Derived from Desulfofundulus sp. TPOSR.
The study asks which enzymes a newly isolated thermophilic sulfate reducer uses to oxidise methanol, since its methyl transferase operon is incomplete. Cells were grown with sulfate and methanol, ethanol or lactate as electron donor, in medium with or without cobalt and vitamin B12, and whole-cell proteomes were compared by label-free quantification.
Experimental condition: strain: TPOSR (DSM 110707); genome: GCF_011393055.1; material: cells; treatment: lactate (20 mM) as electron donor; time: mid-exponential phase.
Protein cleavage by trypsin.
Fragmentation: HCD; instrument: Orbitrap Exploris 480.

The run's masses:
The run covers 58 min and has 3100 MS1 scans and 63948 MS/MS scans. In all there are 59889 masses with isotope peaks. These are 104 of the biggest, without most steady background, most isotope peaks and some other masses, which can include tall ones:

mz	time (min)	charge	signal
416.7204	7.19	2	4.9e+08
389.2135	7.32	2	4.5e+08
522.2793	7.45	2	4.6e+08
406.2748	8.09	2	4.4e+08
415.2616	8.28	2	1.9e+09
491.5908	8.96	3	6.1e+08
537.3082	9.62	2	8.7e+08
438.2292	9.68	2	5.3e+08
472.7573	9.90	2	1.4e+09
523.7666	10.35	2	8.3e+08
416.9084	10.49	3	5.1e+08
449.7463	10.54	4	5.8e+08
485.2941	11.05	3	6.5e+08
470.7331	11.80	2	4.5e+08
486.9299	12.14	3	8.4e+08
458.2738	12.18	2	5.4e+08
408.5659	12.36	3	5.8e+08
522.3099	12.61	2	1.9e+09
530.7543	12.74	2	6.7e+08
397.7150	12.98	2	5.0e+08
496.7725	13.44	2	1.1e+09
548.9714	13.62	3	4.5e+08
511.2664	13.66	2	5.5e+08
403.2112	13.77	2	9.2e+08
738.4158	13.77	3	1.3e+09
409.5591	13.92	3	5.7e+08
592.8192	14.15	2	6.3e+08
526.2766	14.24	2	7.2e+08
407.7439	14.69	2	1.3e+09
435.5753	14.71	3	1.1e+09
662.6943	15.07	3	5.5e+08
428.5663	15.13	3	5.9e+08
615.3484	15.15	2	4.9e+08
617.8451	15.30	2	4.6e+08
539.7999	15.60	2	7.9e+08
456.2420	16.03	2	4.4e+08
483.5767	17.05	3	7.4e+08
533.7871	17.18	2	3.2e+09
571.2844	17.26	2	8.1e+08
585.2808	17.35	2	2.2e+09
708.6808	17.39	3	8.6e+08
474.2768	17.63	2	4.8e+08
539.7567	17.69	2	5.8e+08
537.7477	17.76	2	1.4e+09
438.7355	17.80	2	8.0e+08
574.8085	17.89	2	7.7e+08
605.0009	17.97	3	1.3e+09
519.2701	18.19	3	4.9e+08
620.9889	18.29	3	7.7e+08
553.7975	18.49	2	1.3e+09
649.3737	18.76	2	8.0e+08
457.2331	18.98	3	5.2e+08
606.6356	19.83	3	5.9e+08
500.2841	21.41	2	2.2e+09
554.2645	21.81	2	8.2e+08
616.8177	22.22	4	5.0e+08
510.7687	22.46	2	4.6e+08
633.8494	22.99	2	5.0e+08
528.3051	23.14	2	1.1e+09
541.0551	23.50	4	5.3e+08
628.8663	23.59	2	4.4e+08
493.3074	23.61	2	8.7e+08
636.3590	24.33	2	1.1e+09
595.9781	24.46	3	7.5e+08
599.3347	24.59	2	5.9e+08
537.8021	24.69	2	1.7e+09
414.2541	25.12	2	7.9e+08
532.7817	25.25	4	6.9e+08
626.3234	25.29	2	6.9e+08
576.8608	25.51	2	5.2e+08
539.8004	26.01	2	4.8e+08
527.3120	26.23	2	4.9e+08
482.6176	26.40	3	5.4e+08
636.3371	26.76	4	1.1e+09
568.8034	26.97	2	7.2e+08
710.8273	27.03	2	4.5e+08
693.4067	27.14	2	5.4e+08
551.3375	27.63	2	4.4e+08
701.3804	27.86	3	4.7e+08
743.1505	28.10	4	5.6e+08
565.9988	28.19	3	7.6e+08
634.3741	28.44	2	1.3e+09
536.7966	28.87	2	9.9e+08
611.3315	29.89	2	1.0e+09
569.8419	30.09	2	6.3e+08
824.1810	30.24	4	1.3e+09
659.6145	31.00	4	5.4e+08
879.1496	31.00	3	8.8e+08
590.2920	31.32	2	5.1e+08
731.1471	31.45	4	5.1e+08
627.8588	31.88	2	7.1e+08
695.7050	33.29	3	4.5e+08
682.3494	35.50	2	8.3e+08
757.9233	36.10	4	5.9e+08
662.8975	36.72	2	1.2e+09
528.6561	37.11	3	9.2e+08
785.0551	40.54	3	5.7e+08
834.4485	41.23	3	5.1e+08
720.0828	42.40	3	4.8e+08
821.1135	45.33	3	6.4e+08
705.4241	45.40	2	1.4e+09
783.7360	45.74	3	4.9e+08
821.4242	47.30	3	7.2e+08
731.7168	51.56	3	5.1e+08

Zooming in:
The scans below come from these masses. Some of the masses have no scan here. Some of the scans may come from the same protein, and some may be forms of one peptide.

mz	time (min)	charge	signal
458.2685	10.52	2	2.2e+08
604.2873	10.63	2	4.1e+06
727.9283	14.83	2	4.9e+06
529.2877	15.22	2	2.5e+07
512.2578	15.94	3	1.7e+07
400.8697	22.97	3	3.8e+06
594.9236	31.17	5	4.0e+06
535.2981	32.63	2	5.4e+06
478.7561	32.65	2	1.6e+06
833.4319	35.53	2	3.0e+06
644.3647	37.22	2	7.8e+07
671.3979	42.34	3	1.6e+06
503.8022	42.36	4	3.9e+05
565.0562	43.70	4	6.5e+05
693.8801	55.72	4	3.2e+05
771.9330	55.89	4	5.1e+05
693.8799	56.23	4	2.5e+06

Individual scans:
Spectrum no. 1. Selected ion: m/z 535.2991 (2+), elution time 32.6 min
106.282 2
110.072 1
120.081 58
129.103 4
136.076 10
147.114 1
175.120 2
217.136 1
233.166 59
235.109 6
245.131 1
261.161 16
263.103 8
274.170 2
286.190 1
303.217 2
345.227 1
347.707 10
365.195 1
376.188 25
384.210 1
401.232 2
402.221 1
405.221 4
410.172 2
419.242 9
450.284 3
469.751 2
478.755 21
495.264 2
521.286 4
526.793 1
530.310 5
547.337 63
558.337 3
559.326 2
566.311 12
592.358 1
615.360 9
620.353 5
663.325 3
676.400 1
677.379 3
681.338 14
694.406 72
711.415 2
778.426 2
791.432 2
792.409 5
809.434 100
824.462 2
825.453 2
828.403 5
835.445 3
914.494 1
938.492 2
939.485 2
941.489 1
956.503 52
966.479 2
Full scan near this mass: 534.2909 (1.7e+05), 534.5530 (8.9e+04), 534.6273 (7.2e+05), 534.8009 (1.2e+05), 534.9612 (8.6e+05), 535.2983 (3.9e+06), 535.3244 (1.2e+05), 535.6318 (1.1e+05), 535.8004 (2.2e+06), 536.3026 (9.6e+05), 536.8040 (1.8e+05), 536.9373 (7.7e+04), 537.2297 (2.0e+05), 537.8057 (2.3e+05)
Peak assignments:
809.434 y6
694.406 y5
547.337 y4
233.166 a2
120.081 immonium F
956.503 y7
376.188 b3
478.755 y7^2
261.161 b2
347.707 y5^2
263.103 internal FD
235.109 internal FD-CO
530.310 y4-NH3
792.409 y6-NH3
129.103 y1-H2O
405.221 y6^2
450.284 y3
677.379 y5-NH3
401.232 internal PFR
939.485 y7-NH3
274.170 y4^2
410.172 internal FDF
469.751 y7-H2O^2
938.492 y7-H2O
303.217 y2
147.114 y1
286.190 y2-NH3
245.131 internal FP
217.136 internal FP-CO
Likeliest peptide: IFDFPFRK 99%

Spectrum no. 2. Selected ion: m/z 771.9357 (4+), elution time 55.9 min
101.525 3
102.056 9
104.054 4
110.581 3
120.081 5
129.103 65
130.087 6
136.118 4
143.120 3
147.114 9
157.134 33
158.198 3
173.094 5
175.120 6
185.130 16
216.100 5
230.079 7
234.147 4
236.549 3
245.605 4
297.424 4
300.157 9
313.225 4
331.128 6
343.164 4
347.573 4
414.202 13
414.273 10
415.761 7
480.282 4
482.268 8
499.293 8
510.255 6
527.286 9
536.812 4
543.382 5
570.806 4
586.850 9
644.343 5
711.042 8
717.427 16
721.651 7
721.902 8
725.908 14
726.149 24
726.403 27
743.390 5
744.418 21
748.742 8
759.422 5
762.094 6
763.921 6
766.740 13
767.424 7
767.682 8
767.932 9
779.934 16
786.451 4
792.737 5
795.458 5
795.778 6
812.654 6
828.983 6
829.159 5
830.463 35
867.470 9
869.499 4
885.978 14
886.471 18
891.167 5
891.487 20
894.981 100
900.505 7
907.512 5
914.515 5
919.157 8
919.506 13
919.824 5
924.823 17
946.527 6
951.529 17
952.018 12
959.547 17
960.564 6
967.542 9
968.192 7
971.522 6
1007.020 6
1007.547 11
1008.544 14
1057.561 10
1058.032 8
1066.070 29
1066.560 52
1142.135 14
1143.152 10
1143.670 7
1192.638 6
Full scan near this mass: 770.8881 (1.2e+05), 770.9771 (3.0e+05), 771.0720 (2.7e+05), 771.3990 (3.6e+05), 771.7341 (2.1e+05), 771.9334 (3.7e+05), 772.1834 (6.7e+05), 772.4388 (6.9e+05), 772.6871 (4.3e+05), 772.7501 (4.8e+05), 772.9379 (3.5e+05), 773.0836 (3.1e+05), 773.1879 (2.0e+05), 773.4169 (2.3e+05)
Peak assignments:
129.103 y1-H2O
157.134 a2
959.547 y8
924.823 y25^3
185.130 b2
717.427 y6
1142.135 y20^2
414.273 b4
102.056 immonium E
300.157 internal EVA
767.932 prec-NH3^4 M+1
147.114 y1
867.470 y23^3
967.542 y26^3
767.682 prec-NH3^4
1143.670 y10
767.424 prec-H2O^4
415.761 y7^2
130.087 y1-NH3
971.522 b18^2
1007.020 b19^2
795.458 y21^3
891.167 y24^3
743.390 b14^2
869.499 y15-H2O^2
480.282 y8^2
313.225 b3
536.812 y9^2
104.054 immonium M
Likeliest peptide: ALKTATDTPMEVARTLLEALEITERLAK 90%

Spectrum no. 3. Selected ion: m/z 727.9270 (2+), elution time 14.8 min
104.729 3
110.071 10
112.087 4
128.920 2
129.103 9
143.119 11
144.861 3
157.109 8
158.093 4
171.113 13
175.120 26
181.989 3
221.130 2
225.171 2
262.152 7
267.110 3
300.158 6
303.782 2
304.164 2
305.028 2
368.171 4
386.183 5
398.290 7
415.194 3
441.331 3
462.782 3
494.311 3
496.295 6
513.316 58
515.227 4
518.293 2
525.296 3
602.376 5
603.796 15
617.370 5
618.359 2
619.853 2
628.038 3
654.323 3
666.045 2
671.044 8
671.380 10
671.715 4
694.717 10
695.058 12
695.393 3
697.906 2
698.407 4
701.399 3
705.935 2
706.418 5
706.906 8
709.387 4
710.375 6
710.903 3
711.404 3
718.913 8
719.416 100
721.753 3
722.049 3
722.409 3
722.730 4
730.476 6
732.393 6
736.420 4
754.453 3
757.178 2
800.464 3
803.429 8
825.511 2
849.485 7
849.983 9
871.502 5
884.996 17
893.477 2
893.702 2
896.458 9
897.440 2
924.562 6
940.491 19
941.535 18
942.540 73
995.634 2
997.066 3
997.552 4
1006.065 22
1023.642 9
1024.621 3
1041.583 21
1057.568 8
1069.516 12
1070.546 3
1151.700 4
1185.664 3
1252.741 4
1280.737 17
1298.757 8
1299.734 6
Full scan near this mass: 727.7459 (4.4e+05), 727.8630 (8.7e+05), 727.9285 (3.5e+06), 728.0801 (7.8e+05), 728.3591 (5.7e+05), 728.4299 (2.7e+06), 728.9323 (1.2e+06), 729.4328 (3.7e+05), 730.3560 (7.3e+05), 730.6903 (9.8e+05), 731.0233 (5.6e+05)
Peak assignments:
719.416 prec-NH3^2
942.540 y9
513.316 b4
175.120 y1
1280.737 b12
171.113 internal AV
143.119 internal AV-CO
1023.642 b10
1298.757 y12
718.913 prec-H2O^2
157.109 y1-H2O
1057.568 y10
398.290 b3
924.562 b9
496.295 b4-NH3
871.502 y8
112.087 immonium R-NH3
1151.700 b11
1252.741 a12
158.093 y1-NH3
754.453 b7
1185.664 y11
415.194 y3-NH3
462.782 b9^2
701.399 y6
800.464 y7
995.634 a10
304.164 y2
Likeliest peptide: RLKDAAVAVVQER 99%
Likely also present: FTHEHADLLESR (2+, m/z 727.86): y2 262.152, b3 386.183, b4 515.227, y6 732.393, y7 803.429, y8 940.491

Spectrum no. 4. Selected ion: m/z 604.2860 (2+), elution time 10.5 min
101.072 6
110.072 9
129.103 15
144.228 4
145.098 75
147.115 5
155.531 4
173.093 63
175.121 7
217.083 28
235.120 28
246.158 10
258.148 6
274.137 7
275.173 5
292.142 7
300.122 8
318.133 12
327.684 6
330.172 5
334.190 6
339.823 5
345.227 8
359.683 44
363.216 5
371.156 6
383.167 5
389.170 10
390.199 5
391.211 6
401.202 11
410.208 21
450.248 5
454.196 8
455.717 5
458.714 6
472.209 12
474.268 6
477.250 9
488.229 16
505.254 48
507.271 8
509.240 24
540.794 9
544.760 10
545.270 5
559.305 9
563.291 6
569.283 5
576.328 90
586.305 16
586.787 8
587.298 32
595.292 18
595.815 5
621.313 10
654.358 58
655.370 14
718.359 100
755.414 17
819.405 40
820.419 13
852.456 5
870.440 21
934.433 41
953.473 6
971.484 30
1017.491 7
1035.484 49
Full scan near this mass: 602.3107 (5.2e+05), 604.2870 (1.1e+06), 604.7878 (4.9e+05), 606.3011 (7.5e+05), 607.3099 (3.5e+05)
Peak assignments:
718.359 y6
145.098 a2
173.093 b2
654.358 y6-CH4SO
1035.484 y9
359.683 y6^2
934.433 y8
819.405 y7
971.484 y9-CH4SO
217.083 internal TD
509.240 y9-H2O^2
870.440 y8-CH4SO
410.208 y7^2
755.414 y7-CH4SO
472.209 b5-H2O
318.133 internal TDT
401.202 y7-H2O^2
544.760 y10-H2O^2
246.158 y2
389.170 b4
621.313 y5
345.227 y3
300.122 internal TDT-H2O
175.121 y1
371.156 b4-H2O
458.714 y8-H2O^2
327.684 y6-CH4SO^2
474.268 y4
Likeliest peptide: TATDTPM[Oxidation]EVAR 99%

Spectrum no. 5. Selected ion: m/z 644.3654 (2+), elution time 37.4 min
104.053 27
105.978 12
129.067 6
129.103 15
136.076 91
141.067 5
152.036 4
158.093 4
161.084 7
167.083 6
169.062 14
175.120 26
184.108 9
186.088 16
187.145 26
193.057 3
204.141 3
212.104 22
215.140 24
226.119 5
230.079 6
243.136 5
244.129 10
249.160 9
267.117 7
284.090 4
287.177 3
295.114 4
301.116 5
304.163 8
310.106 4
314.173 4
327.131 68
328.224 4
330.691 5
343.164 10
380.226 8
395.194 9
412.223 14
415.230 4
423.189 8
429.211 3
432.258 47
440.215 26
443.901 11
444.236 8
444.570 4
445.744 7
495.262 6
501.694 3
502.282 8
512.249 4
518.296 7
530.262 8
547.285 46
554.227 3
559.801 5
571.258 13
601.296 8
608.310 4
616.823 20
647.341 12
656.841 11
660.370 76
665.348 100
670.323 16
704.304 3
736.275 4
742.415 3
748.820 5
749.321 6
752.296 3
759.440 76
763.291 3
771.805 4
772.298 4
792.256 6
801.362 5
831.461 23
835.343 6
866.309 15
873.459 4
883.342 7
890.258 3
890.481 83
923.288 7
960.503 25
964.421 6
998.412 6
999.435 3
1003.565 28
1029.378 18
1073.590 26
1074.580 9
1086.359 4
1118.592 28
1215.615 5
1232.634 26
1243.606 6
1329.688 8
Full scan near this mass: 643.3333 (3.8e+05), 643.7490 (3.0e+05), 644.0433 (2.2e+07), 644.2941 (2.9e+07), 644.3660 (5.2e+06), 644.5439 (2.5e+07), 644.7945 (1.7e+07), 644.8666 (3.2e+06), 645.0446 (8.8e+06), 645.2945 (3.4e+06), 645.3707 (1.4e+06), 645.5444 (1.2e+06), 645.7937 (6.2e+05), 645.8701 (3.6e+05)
Peak assignments:
1073.590 y9
187.145 a2
175.120 y1
960.503 y8
215.140 b2
831.461 y7
647.341 y5
304.163 y2
518.296 y4
158.093 y1-NH3
328.224 b3
742.415 y6-H2O
Likeliest peptide: TLLEALEITER 90%

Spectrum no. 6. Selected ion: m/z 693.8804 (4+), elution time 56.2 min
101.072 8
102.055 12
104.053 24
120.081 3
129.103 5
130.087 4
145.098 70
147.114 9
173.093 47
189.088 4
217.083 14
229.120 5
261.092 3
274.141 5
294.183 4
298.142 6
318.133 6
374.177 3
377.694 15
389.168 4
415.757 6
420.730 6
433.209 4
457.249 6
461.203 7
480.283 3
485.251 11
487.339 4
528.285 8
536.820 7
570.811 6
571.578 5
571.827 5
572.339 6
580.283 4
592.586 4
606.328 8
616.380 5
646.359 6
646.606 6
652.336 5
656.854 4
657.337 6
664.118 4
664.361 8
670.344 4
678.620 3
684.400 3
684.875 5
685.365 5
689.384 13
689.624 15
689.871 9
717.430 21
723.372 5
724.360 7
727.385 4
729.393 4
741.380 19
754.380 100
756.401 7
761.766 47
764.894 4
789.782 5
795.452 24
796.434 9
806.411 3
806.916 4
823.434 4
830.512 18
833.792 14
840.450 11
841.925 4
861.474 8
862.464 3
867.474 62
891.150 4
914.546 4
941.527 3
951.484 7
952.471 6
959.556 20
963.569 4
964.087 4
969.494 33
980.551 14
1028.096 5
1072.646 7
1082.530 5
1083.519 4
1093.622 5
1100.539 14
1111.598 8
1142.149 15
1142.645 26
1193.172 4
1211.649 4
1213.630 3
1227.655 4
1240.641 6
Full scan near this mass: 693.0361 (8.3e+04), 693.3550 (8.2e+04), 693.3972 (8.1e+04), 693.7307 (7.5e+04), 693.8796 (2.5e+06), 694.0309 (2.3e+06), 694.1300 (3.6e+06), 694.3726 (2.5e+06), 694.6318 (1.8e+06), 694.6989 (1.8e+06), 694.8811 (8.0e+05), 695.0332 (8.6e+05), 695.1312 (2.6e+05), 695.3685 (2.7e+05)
Compared with scan 2, this peptide measures about 312.22 Da lighter. Recurring here: that scan's y7^2, y8, y8^2, y9^2, y20^2, y21^3, y23^3 and y24^3.
Peak assignments:
145.098 a2
867.474 y23^3
173.093 b2
761.766 y20^3
1142.645 y20^2 M+1
795.452 y21^3
104.053 immonium M
717.430 y6
959.556 y8
830.512 y7
689.624 prec-NH3^4
1142.149 y20^2
217.083 internal TD
833.792 y22^3
689.384 prec-H2O^4
102.055 immonium E
689.871 prec-NH3^4 M+1
147.114 y1
1072.646 y9
536.820 y9^2
572.339 y10^2
318.133 internal TDT
415.757 y7^2
1028.096 y18^2
129.103 y1-H2O
1093.622 y19^2
616.380 y5
229.120 internal EV
274.141 b3
963.569 y17^2
130.087 y1-NH3
891.150 y24^3
806.916 b15-H2O^2 M+1
189.088 internal TD-CO
841.925 b16-H2O^2
389.168 b4
487.339 y4
684.400 y12-H2O^2
806.411 b15-H2O^2
480.283 y8^2
261.092 internal ME
Likeliest peptide: TATDTPMEVARTLLEALEITERLAK 99%

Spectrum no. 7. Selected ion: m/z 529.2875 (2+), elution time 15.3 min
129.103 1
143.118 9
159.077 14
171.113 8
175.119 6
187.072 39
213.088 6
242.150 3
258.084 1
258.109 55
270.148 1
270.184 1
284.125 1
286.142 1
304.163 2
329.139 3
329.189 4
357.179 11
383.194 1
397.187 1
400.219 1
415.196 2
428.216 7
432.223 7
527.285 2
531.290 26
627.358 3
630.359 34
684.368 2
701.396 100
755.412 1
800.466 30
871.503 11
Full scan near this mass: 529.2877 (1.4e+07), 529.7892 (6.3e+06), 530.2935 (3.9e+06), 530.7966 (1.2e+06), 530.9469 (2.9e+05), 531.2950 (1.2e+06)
Against scan 3, the neutral mass is about 397.28 Da lighter. Shared peaks include scan 3's y1, y2, y6, y7 and y8. Moved by the same mass: scan 3's b7 to 357.179 (b4 here), b9 to 527.285 (b6 here).
Peak assignments:
701.396 y6
258.109 b3
187.072 b2
630.359 y5
800.466 y7
531.290 y4
159.077 a2
871.503 y8
357.179 b4
143.118 internal AV-CO
171.113 internal AV
428.216 b5
432.223 y3
175.119 y1
242.150 internal AAV
527.285 b6
415.196 y3-NH3
684.368 y6-NH3
304.163 y2
400.219 a5
270.184 internal VAV
Likeliest peptide: DAAVAVVQER 99%

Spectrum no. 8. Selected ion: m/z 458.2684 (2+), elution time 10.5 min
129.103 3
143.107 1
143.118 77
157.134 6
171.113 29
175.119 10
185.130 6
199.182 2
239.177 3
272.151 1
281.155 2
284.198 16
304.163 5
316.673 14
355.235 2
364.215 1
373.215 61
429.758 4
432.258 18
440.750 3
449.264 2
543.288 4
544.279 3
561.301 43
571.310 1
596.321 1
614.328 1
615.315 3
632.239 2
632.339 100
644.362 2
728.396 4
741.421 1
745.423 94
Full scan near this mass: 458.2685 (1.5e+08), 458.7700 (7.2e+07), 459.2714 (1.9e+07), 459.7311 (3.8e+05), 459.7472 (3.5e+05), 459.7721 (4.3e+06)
Peak assignments:
632.339 y5
745.423 y6
143.118 a2
373.215 y6^2
561.301 y4
171.113 b2
432.258 y3
284.198 b3
316.673 y5^2
175.119 y1
157.134 internal LA-CO
185.130 internal LA
304.163 y2
429.758 y7^2
728.396 y6-NH3
543.288 y4-H2O
615.315 y5-NH3
544.279 y4-NH3
355.235 b4
281.155 y4^2
449.264 prec-H2O^2
272.151 y4-H2O^2
614.328 y5-H2O
741.421 b7
Likeliest peptide: GILAEKER 99%

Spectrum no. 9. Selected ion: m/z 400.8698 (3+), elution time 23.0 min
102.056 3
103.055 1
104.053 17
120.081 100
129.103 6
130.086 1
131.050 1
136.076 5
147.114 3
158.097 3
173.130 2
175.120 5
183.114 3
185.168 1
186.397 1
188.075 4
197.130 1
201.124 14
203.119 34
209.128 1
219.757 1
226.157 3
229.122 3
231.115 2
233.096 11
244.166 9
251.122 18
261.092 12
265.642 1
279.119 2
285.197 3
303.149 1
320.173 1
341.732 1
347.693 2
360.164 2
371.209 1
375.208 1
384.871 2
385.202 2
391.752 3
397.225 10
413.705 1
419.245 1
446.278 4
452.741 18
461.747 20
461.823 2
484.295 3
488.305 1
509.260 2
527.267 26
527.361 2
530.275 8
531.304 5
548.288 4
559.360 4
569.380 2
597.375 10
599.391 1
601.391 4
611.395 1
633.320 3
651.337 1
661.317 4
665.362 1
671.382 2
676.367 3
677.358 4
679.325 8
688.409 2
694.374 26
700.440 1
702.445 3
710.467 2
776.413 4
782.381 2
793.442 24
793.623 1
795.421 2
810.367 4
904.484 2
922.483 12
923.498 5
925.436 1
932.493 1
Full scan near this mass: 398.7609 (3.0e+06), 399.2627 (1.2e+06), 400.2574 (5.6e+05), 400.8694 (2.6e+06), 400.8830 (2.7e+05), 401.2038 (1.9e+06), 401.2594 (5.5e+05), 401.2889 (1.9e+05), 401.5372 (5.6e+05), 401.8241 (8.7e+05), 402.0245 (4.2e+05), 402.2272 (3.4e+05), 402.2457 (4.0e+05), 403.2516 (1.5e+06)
Peak assignments:
120.081 immonium F
527.267 y8^2
694.374 y5
793.442 y6
461.747 y7^2
452.741 y7-H2O^2
251.122 a2
104.053 immonium M
201.124 internal EV-CO
922.483 y7
261.092 internal ME
233.096 internal ME-CO
397.225 y6^2
244.166 y2
129.103 y1-H2O
136.076 immonium Y
531.304 y4
548.288 internal EVYR
677.358 y5-NH3
776.413 y6-NH3
226.157 y2-H2O
147.114 y1
102.056 immonium E
229.122 internal EV
347.693 y5^2
904.484 y7-H2O
279.119 b2
385.202 internal RMP
375.208 y3
320.173 internal YR
413.705 b6^2
130.086 y1-NH3
419.245 internal VYR
Likeliest peptide: FMEVYRMPK 99%

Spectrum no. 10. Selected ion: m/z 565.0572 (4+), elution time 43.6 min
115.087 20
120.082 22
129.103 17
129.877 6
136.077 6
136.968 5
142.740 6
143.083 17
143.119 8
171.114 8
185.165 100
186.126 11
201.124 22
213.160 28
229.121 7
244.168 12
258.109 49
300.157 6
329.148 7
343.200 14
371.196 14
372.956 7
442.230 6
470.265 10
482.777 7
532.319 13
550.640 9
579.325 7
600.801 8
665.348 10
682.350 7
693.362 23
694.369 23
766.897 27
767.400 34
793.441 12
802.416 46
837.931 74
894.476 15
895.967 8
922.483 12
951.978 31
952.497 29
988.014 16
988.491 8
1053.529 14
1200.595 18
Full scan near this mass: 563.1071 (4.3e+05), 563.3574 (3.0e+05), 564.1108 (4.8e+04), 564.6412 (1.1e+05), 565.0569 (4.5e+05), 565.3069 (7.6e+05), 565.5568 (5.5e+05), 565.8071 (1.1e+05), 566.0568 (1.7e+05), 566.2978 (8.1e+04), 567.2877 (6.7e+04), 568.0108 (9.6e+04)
Relative to scan 9, this peptide measures about 1056.61 Da heavier. Recurring here: that scan's y2, y5, y6 and y7.
Peak assignments:
185.165 a2
837.931 y14^2
258.109 internal AAD
802.416 y13^2
767.400 y12^2 M+1
951.978 y16^2
213.160 b2
766.897 y12^2
694.369 y5
693.362 y11^2
120.082 immonium F
201.124 internal DI-CO
115.087 internal AA-CO
1200.595 y9
143.083 internal AA
129.103 y1-H2O
894.476 y15^2
371.196 internal AADI
1053.529 y8
244.168 y2
922.483 y7
793.441 y6
186.126 internal GK
470.265 b5
171.114 internal VA
143.119 internal VA-CO
600.801 y9^2
682.350 y18^3
229.121 internal DI
136.077 immonium Y
300.157 internal ADI
Likeliest peptide: LVAADIAAFGKFMEVYRMPK 99%

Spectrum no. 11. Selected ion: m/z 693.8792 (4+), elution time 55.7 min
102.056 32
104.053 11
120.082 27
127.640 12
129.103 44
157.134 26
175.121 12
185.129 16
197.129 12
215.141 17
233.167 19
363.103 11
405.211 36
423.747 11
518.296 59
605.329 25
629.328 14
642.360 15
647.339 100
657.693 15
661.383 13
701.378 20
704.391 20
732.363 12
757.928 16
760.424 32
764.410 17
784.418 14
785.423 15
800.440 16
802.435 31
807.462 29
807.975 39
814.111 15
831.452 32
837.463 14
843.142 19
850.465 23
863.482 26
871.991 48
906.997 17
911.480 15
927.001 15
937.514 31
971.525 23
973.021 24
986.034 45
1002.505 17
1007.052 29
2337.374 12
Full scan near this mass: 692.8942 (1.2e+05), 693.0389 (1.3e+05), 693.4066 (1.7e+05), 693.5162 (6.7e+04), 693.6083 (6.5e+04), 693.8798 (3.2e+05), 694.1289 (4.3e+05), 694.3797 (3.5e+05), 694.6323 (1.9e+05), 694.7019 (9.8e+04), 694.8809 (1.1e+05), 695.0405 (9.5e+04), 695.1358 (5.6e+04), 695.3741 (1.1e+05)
Against scan 2, this peptide measures about 312.23 Da lighter. Shared peaks include that scan's b2 and b18^2. Moved by the same mass, divided by the ion's charge: that scan's y6 to 405.211 (y3 here), y10 to 831.452 (y7 here), y20^2 to 986.034 (y17^2 here).
Peak assignments:
647.339 y5
518.296 y4
871.991 y15^2
986.034 y17^2
405.211 y3
102.056 immonium E
760.424 y6
831.452 y7
937.514 y16^2
802.435 b8
1007.052 b19^2
807.462 y14^2
157.134 a2
863.482 y15-NH3^2
850.465 b16^2
971.525 b18^2
701.378 b7
215.141 internal TL
906.997 b17^2
757.928 y13^2
185.129 b2
657.693 y17^3
629.328 y5-H2O
784.418 b8-H2O
175.121 y1
197.129 internal TL-H2O
104.053 immonium M
Likeliest peptide: ALKTATDTPMEVARTLLEALEITER 99%

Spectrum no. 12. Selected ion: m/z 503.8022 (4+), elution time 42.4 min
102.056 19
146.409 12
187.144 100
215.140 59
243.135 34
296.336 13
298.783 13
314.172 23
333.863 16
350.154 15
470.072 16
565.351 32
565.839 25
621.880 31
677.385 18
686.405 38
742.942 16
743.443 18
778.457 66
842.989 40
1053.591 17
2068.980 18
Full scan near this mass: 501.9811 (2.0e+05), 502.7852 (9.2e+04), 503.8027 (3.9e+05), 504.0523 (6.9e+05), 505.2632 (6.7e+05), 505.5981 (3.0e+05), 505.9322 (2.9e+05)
Peak assignments:
187.144 a2
778.457 y14^2
215.140 b2
842.989 y15^2
686.405 y12^2
243.135 internal LE
621.880 y11^2
314.172 internal LEA
102.056 immonium E
677.385 y12-H2O^2
743.443 y13^2 M+1
742.942 y13^2
Likeliest peptide: TLLEALEITERLAKIGNK 90%

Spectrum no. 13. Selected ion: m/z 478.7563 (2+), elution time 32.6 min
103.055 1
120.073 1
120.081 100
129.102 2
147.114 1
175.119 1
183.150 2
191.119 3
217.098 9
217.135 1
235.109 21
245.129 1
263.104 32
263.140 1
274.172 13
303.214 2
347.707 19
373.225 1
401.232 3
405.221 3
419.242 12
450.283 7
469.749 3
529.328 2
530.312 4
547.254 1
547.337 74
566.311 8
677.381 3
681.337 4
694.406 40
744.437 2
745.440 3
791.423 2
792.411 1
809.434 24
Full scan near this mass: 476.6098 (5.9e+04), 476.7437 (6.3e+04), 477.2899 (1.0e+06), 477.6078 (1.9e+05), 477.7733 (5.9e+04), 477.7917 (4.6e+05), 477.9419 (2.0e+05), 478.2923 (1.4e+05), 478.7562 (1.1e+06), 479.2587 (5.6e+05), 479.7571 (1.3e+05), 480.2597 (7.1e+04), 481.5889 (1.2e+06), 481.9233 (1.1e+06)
Compared with scan 1, the neutral mass is about 113.09 Da lighter. The two peak together, so the shorter may have broken off the longer in the ion source. Shared peaks include that scan's y2, y3, y4, y4^2, y5, y5^2, y6 and y6^2. Moved by the same mass: that scan's b3 to 263.104 (b2 here).
Peak assignments:
120.081 immonium F
547.337 y4
694.406 y5
263.104 b2
809.434 y6
235.109 a2
347.707 y5^2
274.172 y4^2
450.283 y3
530.312 y4-NH3
469.749 prec-H2O^2
401.232 internal PFR
405.221 y6^2
677.381 y5-NH3
129.102 y1-H2O
303.214 y2
791.423 y6-H2O
529.328 y4-H2O
792.411 y6-NH3
217.135 internal FP-CO
147.114 y1
245.129 internal FP
Likeliest peptide: FDFPFRK 99%

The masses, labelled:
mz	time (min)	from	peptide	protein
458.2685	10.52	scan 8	GILAEKER	Formiminotetrahydrofolate cyclodeaminase (A0A1M6I5P9)
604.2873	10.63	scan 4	TATDTPM[Oxidation]EVAR	Formiminotetrahydrofolate cyclodeaminase (A0A1M6I5P9)
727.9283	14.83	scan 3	RLKDAAVAVVQER	Formiminotetrahydrofolate cyclodeaminase (A0A1M6I5P9)
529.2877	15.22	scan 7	DAAVAVVQER	Formiminotetrahydrofolate cyclodeaminase (A0A1M6I5P9)
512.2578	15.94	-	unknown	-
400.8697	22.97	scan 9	FMEVYRMPK	Formiminotetrahydrofolate cyclodeaminase (A0A1M6I5P9)
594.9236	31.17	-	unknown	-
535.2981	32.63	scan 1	IFDFPFRK	Formiminotetrahydrofolate cyclodeaminase (A0A1M6I5P9)
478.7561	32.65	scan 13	FDFPFRK	Formiminotetrahydrofolate cyclodeaminase (A0A1M6I5P9)
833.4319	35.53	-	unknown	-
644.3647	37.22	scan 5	TLLEALEITER	Formiminotetrahydrofolate cyclodeaminase (A0A1M6I5P9)
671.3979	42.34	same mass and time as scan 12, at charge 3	TLLEALEITERLAKIGNK	Formiminotetrahydrofolate cyclodeaminase (A0A1M6I5P9)
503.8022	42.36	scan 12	TLLEALEITERLAKIGNK	Formiminotetrahydrofolate cyclodeaminase (A0A1M6I5P9)
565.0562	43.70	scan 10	LVAADIAAFGKFMEVYRMPK	Formiminotetrahydrofolate cyclodeaminase (A0A1M6I5P9)
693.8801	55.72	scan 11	ALKTATDTPMEVARTLLEALEITER	Formiminotetrahydrofolate cyclodeaminase (A0A1M6I5P9)
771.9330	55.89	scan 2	ALKTATDTPMEVARTLLEALEITERLAK	Formiminotetrahydrofolate cyclodeaminase (A0A1M6I5P9)
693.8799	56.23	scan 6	TATDTPMEVARTLLEALEITERLAK	Formiminotetrahydrofolate cyclodeaminase (A0A1M6I5P9)

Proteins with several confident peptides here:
- Scans 1, 2, 3, 4, 5, 6, 7, 8, 9, 10, 11, 12 and 13: 13 peptides of Formiminotetrahydrofolate cyclodeaminase (SAMN02745219_02209, A0A1M6I5P9, Desulfofundulus thermosubterraneus). These scans cover residues 4-11, 77-96, 112-143, 182-189 and 196-208 of its 210 residues.